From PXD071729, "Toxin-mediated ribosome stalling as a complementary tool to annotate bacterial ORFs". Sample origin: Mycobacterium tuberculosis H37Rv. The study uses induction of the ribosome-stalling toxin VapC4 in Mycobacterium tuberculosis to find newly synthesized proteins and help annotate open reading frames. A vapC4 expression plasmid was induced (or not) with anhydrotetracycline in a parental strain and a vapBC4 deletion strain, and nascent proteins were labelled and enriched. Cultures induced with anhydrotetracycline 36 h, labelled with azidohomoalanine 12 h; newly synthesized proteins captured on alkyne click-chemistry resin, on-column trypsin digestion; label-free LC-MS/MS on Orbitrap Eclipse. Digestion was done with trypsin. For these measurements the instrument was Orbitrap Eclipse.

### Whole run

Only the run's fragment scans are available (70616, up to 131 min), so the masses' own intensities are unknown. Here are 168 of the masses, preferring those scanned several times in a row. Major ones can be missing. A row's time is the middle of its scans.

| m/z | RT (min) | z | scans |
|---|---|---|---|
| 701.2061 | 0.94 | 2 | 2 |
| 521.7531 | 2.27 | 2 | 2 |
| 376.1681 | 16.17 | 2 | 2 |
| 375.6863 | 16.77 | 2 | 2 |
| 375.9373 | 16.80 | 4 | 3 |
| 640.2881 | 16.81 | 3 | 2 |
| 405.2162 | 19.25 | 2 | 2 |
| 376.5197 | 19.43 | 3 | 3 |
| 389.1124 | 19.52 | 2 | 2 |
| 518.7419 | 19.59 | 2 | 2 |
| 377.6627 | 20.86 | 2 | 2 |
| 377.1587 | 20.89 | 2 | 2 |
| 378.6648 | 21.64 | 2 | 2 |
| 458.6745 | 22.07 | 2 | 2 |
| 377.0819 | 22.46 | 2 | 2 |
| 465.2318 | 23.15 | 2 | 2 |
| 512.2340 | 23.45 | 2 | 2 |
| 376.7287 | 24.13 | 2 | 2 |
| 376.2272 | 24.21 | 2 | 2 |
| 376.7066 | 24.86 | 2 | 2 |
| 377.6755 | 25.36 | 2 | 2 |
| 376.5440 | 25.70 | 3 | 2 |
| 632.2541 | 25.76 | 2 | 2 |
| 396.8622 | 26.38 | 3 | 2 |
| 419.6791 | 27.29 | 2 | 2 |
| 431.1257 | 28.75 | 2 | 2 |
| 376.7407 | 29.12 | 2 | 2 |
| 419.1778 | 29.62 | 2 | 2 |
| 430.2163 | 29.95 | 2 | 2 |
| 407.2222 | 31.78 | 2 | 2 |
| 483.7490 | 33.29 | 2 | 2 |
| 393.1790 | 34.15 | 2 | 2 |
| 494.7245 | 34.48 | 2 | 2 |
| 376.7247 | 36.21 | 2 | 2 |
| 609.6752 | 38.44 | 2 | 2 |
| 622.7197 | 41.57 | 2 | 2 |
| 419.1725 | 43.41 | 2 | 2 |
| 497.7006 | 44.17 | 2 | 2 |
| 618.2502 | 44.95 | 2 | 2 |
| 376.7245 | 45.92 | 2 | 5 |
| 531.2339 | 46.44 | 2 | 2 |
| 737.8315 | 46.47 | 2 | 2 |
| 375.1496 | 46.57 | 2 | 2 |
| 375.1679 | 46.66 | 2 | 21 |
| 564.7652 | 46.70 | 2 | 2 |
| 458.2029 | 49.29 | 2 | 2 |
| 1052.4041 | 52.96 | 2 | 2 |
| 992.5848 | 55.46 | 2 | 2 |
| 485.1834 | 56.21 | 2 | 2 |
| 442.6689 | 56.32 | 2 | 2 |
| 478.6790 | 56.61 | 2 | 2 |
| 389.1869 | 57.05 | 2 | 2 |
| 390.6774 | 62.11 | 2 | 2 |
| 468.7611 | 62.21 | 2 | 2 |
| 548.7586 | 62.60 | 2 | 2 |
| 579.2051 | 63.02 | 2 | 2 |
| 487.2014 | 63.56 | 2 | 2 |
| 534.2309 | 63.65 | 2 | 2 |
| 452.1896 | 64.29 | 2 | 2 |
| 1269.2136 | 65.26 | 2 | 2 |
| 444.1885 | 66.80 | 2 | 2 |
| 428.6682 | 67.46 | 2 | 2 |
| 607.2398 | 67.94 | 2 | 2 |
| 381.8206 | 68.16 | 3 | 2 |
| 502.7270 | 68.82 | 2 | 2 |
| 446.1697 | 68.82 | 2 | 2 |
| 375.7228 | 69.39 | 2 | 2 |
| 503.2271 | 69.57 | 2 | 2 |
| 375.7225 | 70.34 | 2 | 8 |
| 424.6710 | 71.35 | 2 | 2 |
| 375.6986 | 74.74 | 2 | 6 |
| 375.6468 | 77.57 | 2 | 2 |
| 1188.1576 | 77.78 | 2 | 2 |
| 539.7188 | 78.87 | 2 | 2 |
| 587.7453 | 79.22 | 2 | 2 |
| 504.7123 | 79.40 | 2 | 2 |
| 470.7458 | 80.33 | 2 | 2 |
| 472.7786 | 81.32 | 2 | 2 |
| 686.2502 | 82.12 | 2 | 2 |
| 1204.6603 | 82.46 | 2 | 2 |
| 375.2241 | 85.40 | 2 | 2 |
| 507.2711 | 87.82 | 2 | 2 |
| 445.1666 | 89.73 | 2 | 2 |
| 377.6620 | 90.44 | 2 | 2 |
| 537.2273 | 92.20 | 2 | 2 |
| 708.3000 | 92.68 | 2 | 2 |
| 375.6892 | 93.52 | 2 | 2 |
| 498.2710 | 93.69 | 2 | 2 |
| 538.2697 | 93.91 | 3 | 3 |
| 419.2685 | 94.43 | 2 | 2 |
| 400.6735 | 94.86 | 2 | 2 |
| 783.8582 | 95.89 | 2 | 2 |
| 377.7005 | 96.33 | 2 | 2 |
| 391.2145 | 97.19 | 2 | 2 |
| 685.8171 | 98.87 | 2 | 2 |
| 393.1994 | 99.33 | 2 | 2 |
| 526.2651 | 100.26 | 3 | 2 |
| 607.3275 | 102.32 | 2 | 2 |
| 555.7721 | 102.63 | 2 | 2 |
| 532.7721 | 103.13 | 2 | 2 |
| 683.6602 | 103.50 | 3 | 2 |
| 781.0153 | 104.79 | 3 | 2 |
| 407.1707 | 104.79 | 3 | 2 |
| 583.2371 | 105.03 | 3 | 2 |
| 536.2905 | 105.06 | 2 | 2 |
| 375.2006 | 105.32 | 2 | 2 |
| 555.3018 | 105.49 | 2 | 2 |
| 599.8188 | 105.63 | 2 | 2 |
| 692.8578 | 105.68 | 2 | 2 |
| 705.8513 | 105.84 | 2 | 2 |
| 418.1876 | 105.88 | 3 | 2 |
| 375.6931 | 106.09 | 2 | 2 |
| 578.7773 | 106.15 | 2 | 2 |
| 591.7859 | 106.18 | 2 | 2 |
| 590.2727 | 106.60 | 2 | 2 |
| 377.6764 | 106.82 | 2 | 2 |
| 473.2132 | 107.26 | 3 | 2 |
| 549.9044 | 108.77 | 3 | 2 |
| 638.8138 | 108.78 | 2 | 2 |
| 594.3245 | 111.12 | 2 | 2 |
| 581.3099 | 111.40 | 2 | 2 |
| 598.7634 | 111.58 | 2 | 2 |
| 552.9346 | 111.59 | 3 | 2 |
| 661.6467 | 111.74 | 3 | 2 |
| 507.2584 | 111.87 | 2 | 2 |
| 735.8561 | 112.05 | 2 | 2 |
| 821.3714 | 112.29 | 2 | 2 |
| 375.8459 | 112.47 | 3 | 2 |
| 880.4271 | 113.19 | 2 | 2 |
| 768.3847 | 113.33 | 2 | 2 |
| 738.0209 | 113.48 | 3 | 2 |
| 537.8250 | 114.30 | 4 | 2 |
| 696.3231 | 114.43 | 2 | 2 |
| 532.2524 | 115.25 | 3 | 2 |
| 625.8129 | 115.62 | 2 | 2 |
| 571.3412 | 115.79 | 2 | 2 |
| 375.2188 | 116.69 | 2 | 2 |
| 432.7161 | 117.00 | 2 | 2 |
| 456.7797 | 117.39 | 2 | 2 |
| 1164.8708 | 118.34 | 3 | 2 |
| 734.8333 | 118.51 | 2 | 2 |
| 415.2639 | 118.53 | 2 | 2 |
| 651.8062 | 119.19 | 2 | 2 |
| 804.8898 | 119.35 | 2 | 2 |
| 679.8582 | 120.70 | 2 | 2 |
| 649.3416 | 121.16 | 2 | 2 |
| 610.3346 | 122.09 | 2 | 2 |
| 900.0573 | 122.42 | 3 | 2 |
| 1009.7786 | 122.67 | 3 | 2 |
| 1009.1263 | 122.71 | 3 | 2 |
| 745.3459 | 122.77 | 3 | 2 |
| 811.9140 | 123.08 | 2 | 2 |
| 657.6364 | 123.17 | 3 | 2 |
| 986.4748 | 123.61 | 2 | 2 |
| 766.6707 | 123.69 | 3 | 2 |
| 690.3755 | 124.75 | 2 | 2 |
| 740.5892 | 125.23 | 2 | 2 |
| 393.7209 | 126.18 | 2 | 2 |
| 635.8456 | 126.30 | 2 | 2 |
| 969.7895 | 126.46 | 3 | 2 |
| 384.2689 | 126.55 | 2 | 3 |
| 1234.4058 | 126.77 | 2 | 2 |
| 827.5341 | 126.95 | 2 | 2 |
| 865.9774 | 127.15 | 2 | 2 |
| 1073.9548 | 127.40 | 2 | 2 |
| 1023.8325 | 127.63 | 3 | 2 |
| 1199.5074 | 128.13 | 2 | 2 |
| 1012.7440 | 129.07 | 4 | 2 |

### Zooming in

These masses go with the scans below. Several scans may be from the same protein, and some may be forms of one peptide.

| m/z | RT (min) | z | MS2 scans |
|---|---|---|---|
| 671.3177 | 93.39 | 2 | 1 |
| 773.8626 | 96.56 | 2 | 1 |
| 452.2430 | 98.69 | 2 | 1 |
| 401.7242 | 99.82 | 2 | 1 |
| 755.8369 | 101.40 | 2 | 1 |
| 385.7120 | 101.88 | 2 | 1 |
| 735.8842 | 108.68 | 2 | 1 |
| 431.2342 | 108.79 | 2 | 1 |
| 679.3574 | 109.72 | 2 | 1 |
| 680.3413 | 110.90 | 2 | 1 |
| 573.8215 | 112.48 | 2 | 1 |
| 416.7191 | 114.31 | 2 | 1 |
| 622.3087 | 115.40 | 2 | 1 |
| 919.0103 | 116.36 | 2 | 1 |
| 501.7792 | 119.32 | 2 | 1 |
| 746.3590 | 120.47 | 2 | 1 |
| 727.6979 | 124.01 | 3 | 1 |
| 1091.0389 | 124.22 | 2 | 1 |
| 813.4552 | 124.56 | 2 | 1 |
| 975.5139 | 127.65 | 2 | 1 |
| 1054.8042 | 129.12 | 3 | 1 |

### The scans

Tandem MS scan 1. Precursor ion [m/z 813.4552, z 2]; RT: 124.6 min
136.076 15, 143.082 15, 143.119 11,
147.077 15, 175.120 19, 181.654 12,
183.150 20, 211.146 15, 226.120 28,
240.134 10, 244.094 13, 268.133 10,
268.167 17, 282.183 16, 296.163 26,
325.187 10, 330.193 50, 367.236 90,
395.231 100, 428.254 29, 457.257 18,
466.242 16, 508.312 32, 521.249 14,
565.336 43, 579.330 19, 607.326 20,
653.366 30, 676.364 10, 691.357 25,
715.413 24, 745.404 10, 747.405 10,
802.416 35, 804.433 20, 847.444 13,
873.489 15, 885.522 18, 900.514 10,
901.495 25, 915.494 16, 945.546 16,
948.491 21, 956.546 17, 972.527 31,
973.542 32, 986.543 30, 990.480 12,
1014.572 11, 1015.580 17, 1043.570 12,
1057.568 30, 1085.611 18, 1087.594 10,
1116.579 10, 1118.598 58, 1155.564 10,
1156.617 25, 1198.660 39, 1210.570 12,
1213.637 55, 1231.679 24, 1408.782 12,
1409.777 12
Best hit: (-17.03)-QLAVLGLTGHPQPIAAG
Assignment confidence: near certain
Lower-ranked matches: nothing close
Marked peaks:
ion	m/z
b4	395.231
a4	367.236
y12	1118.598
b6	565.336
b12	1198.660
b5	508.312
b10	973.542
y7	653.366
y5	428.254
b3	296.163
y13	1231.679
y10	948.491
precursor-H2O^2	804.433
y13-H2O^2	607.326
a3	268.167
internal PIA	282.183
y10-NH3^2	466.242
y2	147.077
y9	847.444
y11-H2O	1043.570
b14 isotope	1409.777
b14	1408.782

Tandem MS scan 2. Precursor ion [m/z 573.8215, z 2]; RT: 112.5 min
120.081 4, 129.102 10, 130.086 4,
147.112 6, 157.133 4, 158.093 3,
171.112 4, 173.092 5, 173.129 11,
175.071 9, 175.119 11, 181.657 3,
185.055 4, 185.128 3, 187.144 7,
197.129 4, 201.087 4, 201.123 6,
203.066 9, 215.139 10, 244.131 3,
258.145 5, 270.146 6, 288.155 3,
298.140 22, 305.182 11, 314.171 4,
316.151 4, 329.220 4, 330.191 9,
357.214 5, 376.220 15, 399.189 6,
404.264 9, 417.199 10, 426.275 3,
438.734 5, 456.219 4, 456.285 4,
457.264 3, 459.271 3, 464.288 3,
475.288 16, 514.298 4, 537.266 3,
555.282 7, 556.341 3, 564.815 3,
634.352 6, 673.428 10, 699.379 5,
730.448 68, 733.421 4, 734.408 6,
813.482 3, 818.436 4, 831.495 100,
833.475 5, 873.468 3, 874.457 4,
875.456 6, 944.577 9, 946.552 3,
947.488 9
Best hit: DSITGVVVASAK
Assignment confidence: near certain
Lower-ranked matches: nothing close
Marked peaks:
ion	m/z
y9	831.495
y8	730.448
b3-H2O	298.140
y5	475.288
y4	376.220
y3	305.182
internal IT	215.139
y1-H2O	129.102
b4	417.199
y7	673.428
b2	203.066
y10	944.577
a2	175.071
internal IT-CO	187.144
b6-H2O	555.282
y1	147.112
b4-H2O	399.189
y2-NH3	201.123
y8-NH3^2	357.214
internal TGV	258.145
internal VA	171.112
b3	316.151
y1-NH3	130.086
b2-H2O	185.055
internal IT-H2O	197.129
y9-H2O	813.482
precursor-H2O^2	564.815
a3	288.155
y6-H2O	556.341

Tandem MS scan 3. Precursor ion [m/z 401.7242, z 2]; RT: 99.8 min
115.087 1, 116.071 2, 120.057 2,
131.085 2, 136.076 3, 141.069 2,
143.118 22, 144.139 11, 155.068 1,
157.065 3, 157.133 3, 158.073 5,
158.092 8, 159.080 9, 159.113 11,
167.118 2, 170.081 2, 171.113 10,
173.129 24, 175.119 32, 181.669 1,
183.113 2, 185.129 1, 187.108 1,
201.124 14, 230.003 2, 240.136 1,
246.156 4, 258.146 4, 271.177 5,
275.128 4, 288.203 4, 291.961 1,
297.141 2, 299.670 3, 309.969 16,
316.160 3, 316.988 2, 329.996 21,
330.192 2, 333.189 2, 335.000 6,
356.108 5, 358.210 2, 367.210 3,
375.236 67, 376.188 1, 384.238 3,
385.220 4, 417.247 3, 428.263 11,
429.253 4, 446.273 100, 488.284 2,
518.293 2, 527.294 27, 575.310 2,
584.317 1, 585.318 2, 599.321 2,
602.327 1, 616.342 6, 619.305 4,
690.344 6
Best hit: TVGGAELR
Assignment confidence: near certain
Lower-ranked matches: nothing close
Marked peaks:
ion	m/z
y1	175.119
y5-H2O	527.294
a2	173.129
b2	201.124
y1-NH3	158.092
y2-NH3	271.177
y2	288.203
b3	258.146
y3	417.247
y4	488.284
b2-H2O	183.113
y6	602.327
y6-H2O	584.317
b3-H2O	240.136

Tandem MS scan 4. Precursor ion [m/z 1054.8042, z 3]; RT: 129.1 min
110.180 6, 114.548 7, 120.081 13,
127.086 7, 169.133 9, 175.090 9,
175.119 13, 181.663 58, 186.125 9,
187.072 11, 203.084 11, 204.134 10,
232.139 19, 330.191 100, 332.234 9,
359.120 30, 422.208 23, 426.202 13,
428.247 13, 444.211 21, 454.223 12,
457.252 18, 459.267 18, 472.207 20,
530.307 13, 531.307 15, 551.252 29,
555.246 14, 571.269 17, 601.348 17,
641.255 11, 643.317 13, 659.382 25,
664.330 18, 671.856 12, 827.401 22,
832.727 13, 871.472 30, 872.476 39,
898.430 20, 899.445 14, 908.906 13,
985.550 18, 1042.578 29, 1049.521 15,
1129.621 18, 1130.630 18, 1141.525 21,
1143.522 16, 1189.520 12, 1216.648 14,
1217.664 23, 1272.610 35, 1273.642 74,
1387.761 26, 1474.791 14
Best hit: DADGIVTLTMDDPSGSTNVMNEAYIESMGK selected as M+1
Assignment confidence: very likely
Lower-ranked matches: nothing close
Marked peaks:
ion	m/z
b4	359.120
y5	551.252
y4	422.208
y7	827.401
y10	1141.525
a5	444.211
b5	472.207
y8	898.430
y6	664.330
b6	571.269
b2	187.072
y2	204.134
y2-H2O	186.125

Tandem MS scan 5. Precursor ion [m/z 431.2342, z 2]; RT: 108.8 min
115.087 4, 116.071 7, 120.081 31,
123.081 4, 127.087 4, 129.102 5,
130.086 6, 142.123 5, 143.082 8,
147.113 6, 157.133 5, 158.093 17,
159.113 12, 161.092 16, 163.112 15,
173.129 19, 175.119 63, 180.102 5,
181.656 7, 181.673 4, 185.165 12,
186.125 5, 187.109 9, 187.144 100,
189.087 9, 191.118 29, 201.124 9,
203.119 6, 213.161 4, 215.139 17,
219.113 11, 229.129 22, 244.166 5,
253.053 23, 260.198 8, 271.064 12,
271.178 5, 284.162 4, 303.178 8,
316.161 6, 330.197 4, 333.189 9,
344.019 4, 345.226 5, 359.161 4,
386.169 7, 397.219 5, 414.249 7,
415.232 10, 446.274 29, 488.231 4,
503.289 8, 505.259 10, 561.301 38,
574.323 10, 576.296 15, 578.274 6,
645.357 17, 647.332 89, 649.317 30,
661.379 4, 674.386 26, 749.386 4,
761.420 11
Best hit: TIAAC(+57.02)GLR
Assignment confidence: near certain
Lower-ranked matches: nothing close
Marked peaks:
ion	m/z
a2	187.144
y6	647.332
y1	175.119
b2	215.139
y1-NH3	158.093
y5	576.296
y4	505.259
y2-NH3	271.178
y3	345.226
y4-NH3	488.231
Looks chimeric with: TSLDLTGR/2 at m/z 431.74, with b2 189.087, y3 333.189, y4 446.274, y5 561.301, y6 674.386, y7 761.420

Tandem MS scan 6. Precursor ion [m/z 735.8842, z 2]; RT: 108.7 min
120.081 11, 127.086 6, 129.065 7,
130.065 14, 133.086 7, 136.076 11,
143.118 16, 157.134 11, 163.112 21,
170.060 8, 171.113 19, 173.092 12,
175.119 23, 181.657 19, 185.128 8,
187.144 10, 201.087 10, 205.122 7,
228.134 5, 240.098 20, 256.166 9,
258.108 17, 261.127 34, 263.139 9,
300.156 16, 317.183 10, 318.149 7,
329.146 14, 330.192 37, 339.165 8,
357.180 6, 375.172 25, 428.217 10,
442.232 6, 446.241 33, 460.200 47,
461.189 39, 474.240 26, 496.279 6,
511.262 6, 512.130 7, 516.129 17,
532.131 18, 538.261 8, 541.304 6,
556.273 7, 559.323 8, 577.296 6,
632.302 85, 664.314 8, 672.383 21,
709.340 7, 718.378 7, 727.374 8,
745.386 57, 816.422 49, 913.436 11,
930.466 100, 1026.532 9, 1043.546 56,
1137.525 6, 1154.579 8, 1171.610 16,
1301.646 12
Best hit: VAEQLNAIGEAAER
Assignment confidence: near certain
Lower-ranked matches: nothing close
Marked peaks:
ion	m/z
y9	930.466
y6	632.302
y7	745.386
y10	1043.546
y8	816.422
y4	446.241
y1	175.119
internal EQ-H2O	240.098
b2	171.113
internal EQ	258.108
y11	1171.610
b3	300.156
a2	143.118
internal AEQ	329.146
internal AE-CO	173.092
y9-NH3	913.436
internal AI-CO	157.134
internal AE	201.087
b4	428.217
y10-NH3	1026.532
internal AI	185.128
precursor-NH3^2	727.374
y11-NH3	1154.579
b5	541.304
internal AEQL	442.232
internal LN	228.134

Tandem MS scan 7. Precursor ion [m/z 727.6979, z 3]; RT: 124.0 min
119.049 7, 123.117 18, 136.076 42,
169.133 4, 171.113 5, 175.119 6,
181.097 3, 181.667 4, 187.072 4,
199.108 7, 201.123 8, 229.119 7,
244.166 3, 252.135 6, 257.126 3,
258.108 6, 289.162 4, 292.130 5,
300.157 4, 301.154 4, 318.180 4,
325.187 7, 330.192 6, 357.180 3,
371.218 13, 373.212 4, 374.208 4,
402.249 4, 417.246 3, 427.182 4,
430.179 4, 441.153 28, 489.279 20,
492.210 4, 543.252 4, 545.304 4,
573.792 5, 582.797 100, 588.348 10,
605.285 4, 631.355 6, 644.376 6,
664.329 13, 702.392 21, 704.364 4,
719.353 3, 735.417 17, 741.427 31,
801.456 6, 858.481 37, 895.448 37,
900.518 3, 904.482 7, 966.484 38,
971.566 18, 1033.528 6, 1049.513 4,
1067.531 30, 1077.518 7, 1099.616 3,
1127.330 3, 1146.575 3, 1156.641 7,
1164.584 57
Best hit: ADAAYLVDETVEYPVQVNGK
Assignment confidence: near certain
Lower-ranked matches: nothing close
Marked peaks:
ion	m/z
immonium Y	136.076
y7	741.427
y7^2	371.218
y8	904.482
b3	258.108
y6	644.376
y9	1033.528
y5	545.304
b2	187.072
y3	318.180
b5	492.210
b7	704.364
y3-NH3	301.154
b6	605.285
y4	417.246
Looks chimeric with: DLAGQLGVAANTVAR/2 at m/z 728.40, with y1 175.119, b2 229.119, b3 300.157, y6 631.355, y7 702.392, y8 801.456, y9 858.481, y10 971.566, y11 1099.616, y12 1156.641

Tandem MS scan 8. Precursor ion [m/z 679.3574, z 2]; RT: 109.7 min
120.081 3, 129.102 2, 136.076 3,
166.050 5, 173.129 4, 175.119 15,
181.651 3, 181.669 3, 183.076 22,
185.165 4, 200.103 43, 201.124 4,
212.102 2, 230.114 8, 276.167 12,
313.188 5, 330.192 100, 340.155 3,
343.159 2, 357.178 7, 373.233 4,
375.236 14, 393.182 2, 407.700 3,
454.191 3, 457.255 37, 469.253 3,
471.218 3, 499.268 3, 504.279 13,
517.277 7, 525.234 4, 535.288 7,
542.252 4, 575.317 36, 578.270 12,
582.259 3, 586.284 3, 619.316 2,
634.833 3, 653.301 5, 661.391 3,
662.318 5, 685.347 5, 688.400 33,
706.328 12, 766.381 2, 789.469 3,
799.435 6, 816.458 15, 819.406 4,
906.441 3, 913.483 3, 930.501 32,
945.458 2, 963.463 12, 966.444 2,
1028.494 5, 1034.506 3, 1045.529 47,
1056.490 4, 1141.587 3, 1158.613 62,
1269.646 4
Best hit: AQLDNQLAEVTR
Assignment confidence: near certain
Lower-ranked matches: nothing close
Marked peaks:
ion	m/z
y10	1158.613
y9	1045.529
b2	200.103
y5	575.317
y6	688.400
y8	930.501
b2-NH3	183.076
y7	816.458
y1	175.119
y3	375.236
y4	504.279
y2	276.167
internal QLD	357.178
y7-NH3	799.435
b3	313.188
y9-NH3	1028.494
b5	542.252
internal VT	201.124
internal VT-CO	173.129
b5-NH3	525.234
y11-NH3	1269.646
y10-NH3	1141.587
y11-H2O^2	634.833
y8-NH3	913.483
internal QLDN	471.218
internal LDN	343.159
b7-NH3	766.381

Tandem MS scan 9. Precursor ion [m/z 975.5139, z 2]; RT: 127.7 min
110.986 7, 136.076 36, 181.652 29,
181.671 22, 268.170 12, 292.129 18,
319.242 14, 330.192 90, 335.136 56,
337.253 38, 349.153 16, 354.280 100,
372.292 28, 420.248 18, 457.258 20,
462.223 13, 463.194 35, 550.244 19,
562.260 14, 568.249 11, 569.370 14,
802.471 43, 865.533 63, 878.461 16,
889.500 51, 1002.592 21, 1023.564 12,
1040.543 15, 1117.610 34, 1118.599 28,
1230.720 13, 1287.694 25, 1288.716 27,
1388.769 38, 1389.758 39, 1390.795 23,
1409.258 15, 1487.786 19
Best hit: NGYQVTGLDISPTALTTAK
Assignment confidence: near certain
Lower-ranked matches: nothing close
Marked peaks:
ion	m/z
b3	335.136
y9	889.500
y8	802.471
y14	1388.769
immonium Y	136.076
b4	463.194
y11	1117.610
y10	1002.592
y4	420.248
internal GYQ	349.153
b5	562.260

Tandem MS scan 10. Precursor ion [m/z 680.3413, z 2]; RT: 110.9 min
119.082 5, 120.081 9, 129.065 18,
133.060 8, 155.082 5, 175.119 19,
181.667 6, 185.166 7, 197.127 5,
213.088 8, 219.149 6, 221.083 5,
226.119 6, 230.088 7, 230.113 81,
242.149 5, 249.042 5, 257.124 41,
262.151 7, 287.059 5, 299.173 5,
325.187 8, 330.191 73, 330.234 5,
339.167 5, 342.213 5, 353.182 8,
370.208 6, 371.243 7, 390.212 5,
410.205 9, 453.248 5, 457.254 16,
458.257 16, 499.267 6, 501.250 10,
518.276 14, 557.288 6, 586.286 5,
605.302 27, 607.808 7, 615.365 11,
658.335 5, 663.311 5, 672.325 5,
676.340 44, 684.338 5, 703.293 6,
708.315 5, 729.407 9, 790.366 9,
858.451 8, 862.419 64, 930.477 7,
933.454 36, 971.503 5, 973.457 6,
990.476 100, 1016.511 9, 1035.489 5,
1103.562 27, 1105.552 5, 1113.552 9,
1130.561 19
Best hit: GAQLGAWASQQSR
Assignment confidence: near certain
Lower-ranked matches: nothing close
Marked peaks:
ion	m/z
y9	990.476
y7	862.419
y6	676.340
b3	257.124
y8	933.454
y5	605.302
y10	1103.562
y1	175.119
b2	129.065
b5-NH3	410.205
b4-NH3	353.182
y2	262.151
y9-NH3	973.457
b4	370.208
internal QLG	299.173
y3	390.212
a4	342.213
y6-H2O	658.335
internal QL	242.149

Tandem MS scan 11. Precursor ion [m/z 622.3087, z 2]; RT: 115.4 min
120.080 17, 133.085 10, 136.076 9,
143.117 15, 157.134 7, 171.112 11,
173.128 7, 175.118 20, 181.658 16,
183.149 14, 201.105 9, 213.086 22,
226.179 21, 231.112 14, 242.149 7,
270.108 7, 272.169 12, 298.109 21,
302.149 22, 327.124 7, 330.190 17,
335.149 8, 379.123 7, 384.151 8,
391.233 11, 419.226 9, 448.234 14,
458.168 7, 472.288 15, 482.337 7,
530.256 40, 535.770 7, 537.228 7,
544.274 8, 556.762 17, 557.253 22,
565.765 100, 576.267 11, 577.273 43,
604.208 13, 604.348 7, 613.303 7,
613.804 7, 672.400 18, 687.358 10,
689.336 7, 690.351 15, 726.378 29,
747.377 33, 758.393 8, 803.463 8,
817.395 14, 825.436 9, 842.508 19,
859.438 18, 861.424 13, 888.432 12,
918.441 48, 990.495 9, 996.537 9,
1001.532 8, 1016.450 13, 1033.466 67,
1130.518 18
Best hit: LPDGNGIELC(+57.02)R
Assignment confidence: near certain
Lower-ranked matches: nothing close
Marked peaks:
ion	m/z
y10^2	565.765
y9	1033.466
y8	918.441
y4	577.273
y6	747.377
y10-NH3^2	557.253
internal PD	213.086
y1	175.118
y10	1130.518
y10-H2O^2	556.762
y5	690.351
internal GI-CO	143.117
y3	448.234
a2	183.149
y9-NH3	1016.450
y7	861.424
internal GI	171.112
y2	335.149
internal PDGN	384.151
precursor-H2O^2 isotope	613.804
precursor-H2O^2	613.303
internal PDG	270.108
b6-NH3	537.228

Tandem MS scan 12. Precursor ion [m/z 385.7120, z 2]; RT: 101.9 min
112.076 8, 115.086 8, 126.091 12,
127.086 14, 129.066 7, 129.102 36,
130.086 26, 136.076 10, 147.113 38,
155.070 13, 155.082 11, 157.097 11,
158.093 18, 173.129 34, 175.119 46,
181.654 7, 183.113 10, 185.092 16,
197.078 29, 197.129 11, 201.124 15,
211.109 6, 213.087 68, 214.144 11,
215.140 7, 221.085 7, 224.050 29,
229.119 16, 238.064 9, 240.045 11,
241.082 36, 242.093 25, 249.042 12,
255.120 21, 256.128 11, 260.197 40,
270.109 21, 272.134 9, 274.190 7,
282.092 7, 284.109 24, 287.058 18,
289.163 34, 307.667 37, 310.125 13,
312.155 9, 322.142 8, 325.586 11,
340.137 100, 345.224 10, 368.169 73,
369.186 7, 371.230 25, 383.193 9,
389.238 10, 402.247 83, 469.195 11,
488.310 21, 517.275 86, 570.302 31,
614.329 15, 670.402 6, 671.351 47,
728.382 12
Best hit: VGPDLGGR
Assignment confidence: near certain
Lower-ranked matches: nothing close
Marked peaks:
ion	m/z
y5	517.275
y4	402.247
y7	671.351
y1	175.119
y6^2	307.667
a2	129.102
y3	289.163
internal GPD	270.109
y1-NH3	158.093
y6	614.329
b2	157.097
internal GPDL	383.193
y3-NH3	272.134

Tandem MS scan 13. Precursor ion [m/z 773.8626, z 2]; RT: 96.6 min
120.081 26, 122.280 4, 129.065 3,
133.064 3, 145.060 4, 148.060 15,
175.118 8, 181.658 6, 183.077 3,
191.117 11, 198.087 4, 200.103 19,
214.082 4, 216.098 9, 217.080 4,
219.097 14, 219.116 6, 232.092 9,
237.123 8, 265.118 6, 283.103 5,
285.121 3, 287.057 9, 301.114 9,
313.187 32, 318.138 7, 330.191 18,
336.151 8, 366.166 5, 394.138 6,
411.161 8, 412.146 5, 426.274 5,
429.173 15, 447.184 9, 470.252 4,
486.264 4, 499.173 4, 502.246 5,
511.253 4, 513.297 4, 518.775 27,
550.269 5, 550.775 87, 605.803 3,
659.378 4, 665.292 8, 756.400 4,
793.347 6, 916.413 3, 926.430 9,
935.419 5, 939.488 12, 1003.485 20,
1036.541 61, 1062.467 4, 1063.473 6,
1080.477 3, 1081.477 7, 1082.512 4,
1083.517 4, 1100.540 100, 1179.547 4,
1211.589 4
Best hit: SGSSQPPLQDM(+15.99)IDR
Assignment confidence: near certain
Lower-ranked matches: nothing close
Marked peaks:
ion	m/z
y9	1100.540
y9^2	550.775
y9-CH4SO	1036.541
y9-CH4SO^2	518.775
y8	1003.485
b5-H2O	429.173
y8-CH4SO	939.488
b3	232.092
internal SQ	216.098
b5	447.184
b4-H2O	301.114
y1	175.118
y5	665.292
y6	793.347
y8^2	502.246
y4	550.269
b3-H2O	214.082
b2	145.060
internal SQ-H2O	198.087
y9-NH3	1083.517
y4-CH4SO	486.264
y10-H2O^2	605.803

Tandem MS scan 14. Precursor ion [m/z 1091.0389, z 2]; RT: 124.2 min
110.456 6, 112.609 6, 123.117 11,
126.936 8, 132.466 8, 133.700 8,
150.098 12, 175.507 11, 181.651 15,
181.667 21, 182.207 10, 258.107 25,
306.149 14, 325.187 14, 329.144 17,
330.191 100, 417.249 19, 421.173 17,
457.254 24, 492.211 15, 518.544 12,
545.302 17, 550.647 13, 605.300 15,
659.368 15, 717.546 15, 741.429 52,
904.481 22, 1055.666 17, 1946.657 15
Same neutral mass as scan 7, in a different charge state and at about the same time. Recurring here: that scan's b3, b5, b6, y4, y5, y7 and y8.
Best hit: ADAAYLVDETVEYPVQVNGK
Assignment confidence: very likely
Lower-ranked matches: nothing close
Marked peaks:
ion	m/z
y7	741.429
b3	258.107
y8	904.481
y4	417.249
y5	545.302
b4	329.144
internal DAAY	421.173
b5	492.211
b6	605.300
internal PVQ	325.187

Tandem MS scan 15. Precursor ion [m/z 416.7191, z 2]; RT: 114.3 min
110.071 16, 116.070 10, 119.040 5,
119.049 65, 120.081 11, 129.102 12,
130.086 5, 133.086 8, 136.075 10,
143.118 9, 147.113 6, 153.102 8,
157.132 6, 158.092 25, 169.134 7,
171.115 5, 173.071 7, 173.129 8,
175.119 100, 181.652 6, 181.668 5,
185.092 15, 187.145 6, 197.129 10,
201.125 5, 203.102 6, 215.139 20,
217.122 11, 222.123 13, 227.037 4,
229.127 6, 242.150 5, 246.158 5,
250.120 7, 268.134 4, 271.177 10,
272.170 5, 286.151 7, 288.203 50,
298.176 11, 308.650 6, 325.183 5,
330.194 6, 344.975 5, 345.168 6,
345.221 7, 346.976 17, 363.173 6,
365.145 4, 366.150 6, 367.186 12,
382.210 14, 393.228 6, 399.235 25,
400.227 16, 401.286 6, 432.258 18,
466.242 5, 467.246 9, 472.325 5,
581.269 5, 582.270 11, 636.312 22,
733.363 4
Best hit: VPGADAFR
Assignment confidence: near certain
Lower-ranked matches: nothing close
Marked peaks:
ion	m/z
y1	175.119
y1-NH3	158.092
y6	636.312
y7^2	367.186
immonium F	120.081
b2	197.129
a2	169.134
y3	393.228
b4	325.183
y7	733.363

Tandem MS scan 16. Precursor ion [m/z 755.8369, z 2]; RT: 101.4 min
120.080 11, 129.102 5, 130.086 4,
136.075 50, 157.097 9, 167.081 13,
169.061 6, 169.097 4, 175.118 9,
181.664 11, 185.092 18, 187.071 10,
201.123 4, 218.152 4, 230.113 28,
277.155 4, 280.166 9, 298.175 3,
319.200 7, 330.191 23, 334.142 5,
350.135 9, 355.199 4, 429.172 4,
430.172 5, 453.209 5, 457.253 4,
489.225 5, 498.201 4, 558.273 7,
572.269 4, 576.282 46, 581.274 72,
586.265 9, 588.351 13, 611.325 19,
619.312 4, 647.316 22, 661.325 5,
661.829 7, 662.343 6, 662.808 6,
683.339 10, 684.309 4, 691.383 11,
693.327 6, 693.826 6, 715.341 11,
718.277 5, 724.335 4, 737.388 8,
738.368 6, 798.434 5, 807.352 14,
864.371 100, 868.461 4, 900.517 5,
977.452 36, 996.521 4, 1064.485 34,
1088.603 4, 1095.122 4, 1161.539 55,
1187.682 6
Best hit: EGYPSIGC(+57.02)APC(+57.02)TAK
Assignment confidence: near certain
Lower-ranked matches: nothing close
Marked peaks:
ion	m/z
b8	864.371
y11^2	581.274
y11	1161.539
immonium Y	136.075
y5	576.282
y9	977.452
y10	1064.485
b6	647.316
internal PS	185.092
y7	807.352
internal PS-H2O	167.081
b2	187.071
b3	350.135
internal PS-CO	157.097
internal PSI-H2O	280.166
internal PSIGC(+57.02)A	586.265
y5-H2O	558.273
y3	319.200
y12^2	662.808
b2-H2O	169.061
y9^2	489.225
y1-H2O	129.102
a6	619.312
y2-NH3	201.123
y2	218.152
y11-H2O^2	572.269
internal PSIG	355.199
b4-H2O	429.172
y1-NH3	130.086
internal AP	169.097
internal PSI	298.175

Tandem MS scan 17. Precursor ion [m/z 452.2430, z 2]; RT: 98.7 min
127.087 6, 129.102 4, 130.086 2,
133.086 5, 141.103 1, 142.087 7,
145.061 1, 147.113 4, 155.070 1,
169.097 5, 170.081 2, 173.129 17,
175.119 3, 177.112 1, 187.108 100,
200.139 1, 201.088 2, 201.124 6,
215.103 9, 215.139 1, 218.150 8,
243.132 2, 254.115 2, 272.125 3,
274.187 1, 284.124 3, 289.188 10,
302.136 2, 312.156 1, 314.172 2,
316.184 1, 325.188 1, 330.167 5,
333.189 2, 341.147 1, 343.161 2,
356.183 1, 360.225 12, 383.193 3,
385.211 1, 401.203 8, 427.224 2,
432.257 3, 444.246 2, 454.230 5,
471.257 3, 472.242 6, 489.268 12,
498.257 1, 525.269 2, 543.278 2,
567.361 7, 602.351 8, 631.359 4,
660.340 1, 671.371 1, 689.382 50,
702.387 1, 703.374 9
Best hit: DVSLEAAAK
Assignment confidence: near certain
Lower-ranked matches: nothing close
Marked peaks:
ion	m/z
a2	187.108
y7	689.382
y4	360.225
y5	489.268
y3	289.188
b2	215.103
internal SLEA	401.203
y2	218.150
y6	602.351
y5-NH3	472.242
y2-NH3	201.124
internal SLE	330.167
y1	147.113
y1-H2O	129.102
y5-H2O	471.257
b3-H2O	284.124
internal EAA	272.125
internal LEA	314.172
b3	302.136
y1-NH3	130.086
internal EAAA	343.161
internal LE	243.132
internal EA	201.088
internal EAA-H2O	254.115
y7-H2O	671.371
internal SLE-H2O	312.156
internal LEAA	385.211
internal LE-CO	215.139
y2-H2O	200.139

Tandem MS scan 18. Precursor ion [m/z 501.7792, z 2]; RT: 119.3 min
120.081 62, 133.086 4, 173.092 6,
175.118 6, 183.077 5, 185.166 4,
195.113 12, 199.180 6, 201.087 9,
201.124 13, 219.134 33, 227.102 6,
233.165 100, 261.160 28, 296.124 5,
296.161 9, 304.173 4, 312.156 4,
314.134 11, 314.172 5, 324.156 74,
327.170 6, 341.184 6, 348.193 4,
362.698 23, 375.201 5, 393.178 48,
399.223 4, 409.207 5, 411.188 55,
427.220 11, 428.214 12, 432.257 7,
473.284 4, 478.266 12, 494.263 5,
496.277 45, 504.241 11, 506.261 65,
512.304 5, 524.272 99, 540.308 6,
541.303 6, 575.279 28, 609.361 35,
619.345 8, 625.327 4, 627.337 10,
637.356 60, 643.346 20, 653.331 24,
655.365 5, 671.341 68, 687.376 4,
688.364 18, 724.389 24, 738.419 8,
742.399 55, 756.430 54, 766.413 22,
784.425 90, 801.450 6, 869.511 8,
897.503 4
Best hit: FLPPESLLS
Assignment confidence: near certain
Lower-ranked matches: nothing close
Marked peaks:
ion	m/z
a2	233.165
internal PPESL	524.272
b7	784.425
internal PPE	324.156
b6	671.341
immonium F	120.081
internal PPESLL	637.356
y7	742.399
internal PPES	411.188
a7	756.430
y2	219.134
b2	261.160
y7-H2O	724.389
b6-H2O	653.331
b7-H2O	766.413
a6	643.346
y2-H2O	201.124
internal PES	314.134
internal PESL	427.220
y6-H2O	627.337
a8	869.511
internal PES-H2O	296.124
b8	897.503
Looks chimeric with: EALLAEAER/2 at m/z 501.27, with y1 175.118, b2 201.087, b3 314.172, y3 375.201, y4 504.241, y5 575.279, y6 688.364, y7 801.450

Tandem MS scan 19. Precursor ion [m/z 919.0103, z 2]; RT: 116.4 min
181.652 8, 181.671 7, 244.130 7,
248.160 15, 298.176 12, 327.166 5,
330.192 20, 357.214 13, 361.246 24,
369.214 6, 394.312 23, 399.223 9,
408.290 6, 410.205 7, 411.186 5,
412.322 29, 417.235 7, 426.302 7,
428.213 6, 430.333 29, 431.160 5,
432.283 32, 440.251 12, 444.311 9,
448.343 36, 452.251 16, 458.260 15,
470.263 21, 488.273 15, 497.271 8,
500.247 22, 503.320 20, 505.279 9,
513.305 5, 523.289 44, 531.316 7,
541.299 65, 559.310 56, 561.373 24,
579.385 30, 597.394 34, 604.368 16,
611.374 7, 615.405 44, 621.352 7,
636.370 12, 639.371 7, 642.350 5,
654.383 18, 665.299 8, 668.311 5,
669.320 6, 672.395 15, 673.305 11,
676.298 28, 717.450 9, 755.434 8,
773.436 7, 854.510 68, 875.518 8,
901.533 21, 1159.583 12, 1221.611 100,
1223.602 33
Best hit: ITARAEIAQQLDALQVP
Assignment confidence: long shot
Lower-ranked matches: nothing close
Marked peaks:
ion	m/z
b7	755.434
b6	642.350
b5	513.305

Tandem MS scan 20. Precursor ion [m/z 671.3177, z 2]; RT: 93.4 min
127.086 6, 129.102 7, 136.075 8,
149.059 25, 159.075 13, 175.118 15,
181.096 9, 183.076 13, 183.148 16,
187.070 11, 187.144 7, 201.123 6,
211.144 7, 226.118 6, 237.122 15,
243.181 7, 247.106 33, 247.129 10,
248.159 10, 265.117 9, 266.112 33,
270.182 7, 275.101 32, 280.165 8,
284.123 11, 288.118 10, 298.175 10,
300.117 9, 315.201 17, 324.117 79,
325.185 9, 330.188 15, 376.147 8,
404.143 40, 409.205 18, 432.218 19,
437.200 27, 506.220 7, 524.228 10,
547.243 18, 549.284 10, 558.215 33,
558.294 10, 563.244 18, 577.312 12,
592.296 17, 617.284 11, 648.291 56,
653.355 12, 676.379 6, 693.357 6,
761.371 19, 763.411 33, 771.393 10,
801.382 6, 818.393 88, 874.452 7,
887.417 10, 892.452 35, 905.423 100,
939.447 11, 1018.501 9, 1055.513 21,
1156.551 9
Best hit: (-17.03)-QDPLSGLTDQER
Assignment confidence: near certain
Lower-ranked matches: nothing close
Marked peaks:
ion	m/z
y8	905.423
y7	818.393
b3	324.117
y5	648.291
b4	437.200
y3	432.218
y6	761.371
y4	547.243
b6-H2O	563.244
a4	409.205
internal PL-CO	183.148
y1	175.118
internal PLS	298.175
y10-H2O^2	549.284
b5	524.228
y8-H2O	887.417
y9	1018.501
internal PLS-H2O	280.165
internal PL	211.144
b5-H2O	506.220
internal LS	201.123
Looks chimeric with: GETYESVTVETK/2 at m/z 671.82, with b2 187.070, y2 248.159, b3 288.118, y5 577.312, y6 676.379, y7 763.411, y8 892.452, y9 1055.513

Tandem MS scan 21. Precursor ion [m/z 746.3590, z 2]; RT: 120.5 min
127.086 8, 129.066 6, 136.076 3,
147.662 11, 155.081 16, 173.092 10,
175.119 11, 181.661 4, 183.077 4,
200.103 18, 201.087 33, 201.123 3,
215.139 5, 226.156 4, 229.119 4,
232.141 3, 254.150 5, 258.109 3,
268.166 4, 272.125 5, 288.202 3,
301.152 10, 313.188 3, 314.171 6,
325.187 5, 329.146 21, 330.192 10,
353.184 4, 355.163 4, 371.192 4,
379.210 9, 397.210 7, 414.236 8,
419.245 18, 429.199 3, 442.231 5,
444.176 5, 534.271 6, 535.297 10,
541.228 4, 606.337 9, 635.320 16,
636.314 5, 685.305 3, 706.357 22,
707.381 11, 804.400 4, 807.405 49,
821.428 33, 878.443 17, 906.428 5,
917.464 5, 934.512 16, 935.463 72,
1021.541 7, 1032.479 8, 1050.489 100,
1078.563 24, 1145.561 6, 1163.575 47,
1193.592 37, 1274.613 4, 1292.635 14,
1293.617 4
Best hit: GAAELDGATATDMLR
Assignment confidence: near certain
Lower-ranked matches: nothing close
Marked peaks:
ion	m/z
y10	1050.489
y9	935.463
y7	807.405
y11	1163.575
y6	706.357
b4	329.146
y3	419.245
b3	200.103
y8	878.443
internal AT-H2O	155.081
y5	635.320
y1	175.119
a4	301.152
internal AT	173.092
a5	414.236
y10-H2O	1032.479
y11-H2O	1145.561
internal AEL	314.171
b2	129.066
y4	534.271
internal AAE	272.125
b5	442.231
y12-H2O	1274.613
internal LD	229.119
y2	288.202
internal LD-CO	201.123
internal AELD	429.199
Looks chimeric with: EAVDGSINTAGVFGR/2 at m/z 746.87, with b2 201.087, y2 232.141, y3 379.210, y5 535.297, y6 606.337, y7 707.381, y8 821.428, y9 934.512, y10 1021.541, y11 1078.563, y12 1193.592

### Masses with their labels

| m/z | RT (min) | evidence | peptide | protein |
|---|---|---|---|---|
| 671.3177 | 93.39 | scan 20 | (-17.03)-QDPLSGLTDQER | devR |
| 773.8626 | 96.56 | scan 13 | SGSSQPPLQDM(+15.99)IDR | fadB |
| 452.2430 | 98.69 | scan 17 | DVSLEAAAK | fadB |
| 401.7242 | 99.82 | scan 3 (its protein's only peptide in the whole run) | TVGGAELR | Uncharacterized protein (Q8VJA1) (rests on one peptide) |
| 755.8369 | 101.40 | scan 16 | EGYPSIGC(+57.02)APC(+57.02)TAK | cysH |
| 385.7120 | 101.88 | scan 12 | VGPDLGGR | argH |
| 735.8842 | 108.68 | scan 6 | VAEQLNAIGEAAER | argH |
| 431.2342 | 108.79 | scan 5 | TIAAC(+57.02)GLR | Anti-sigma factor antagonist (O07728) |
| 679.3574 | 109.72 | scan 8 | AQLDNQLAEVTR | pdxH |
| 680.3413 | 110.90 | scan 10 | GAQLGAWASQQSR | pdxH |
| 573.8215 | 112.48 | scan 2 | DSITGVVVASAK | fadB |
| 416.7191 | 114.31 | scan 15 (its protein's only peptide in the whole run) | VPGADAFR | DNA-3-methyladenine glycosylase II (P96819) (rests on one peptide) |
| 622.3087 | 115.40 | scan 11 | LPDGNGIELC(+57.02)R | devR |
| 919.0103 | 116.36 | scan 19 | ITARAEIAQQLDALQVP (only a guess) | bagA, if the peptide is right |
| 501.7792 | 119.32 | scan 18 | FLPPESLLS | fadB |
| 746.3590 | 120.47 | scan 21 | GAAELDGATATDMLR | cysH |
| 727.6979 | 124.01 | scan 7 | ADAAYLVDETVEYPVQVNGK | leuS |
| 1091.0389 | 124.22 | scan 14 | ADAAYLVDETVEYPVQVNGK | leuS |
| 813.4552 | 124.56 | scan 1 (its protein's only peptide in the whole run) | (-17.03)-QLAVLGLTGHPQPIAAG | gpm2 (rests on one peptide) |
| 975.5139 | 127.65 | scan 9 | NGYQVTGLDISPTALTTAK | Transferase (P71805) |
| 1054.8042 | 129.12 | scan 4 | DADGIVTLTMDDPSGSTNVMNEAYIESMGK selected as M+1 | fadB |

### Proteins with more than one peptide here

- Scans 2, 4, 13, 17 and 18: 5 peptides of Probable fatty oxidation protein FadB (fadB, O53872). These scans cover residues 11-40, 50-61, 355-363, 625-638 and 712-720 of its 720 residues.
- Scans 6 and 12: 2 peptides of Argininosuccinate lyase (argH, P9WPY7). These scans cover residues 100-107 and 450-463 of its 470 residues.
- Scans 8 and 10: 2 peptides of Pyridoxine 5'-phosphate oxidase (pdxH, P9WIJ1). These scans cover residues 145-157 and 163-174 of its 224 residues.
- Scans 11 and 20: 2 peptides of DNA-binding transcriptional activator DevR/DosR (devR, P9WMF9). These scans cover residues 57-67 and 144-155 of its 217 residues.
- Scans 16 and 21: 2 peptides of Adenosine 5'-phosphosulfate reductase (cysH, P9WIK3). These scans cover residues 20-34 and 216-229 of its 254 residues.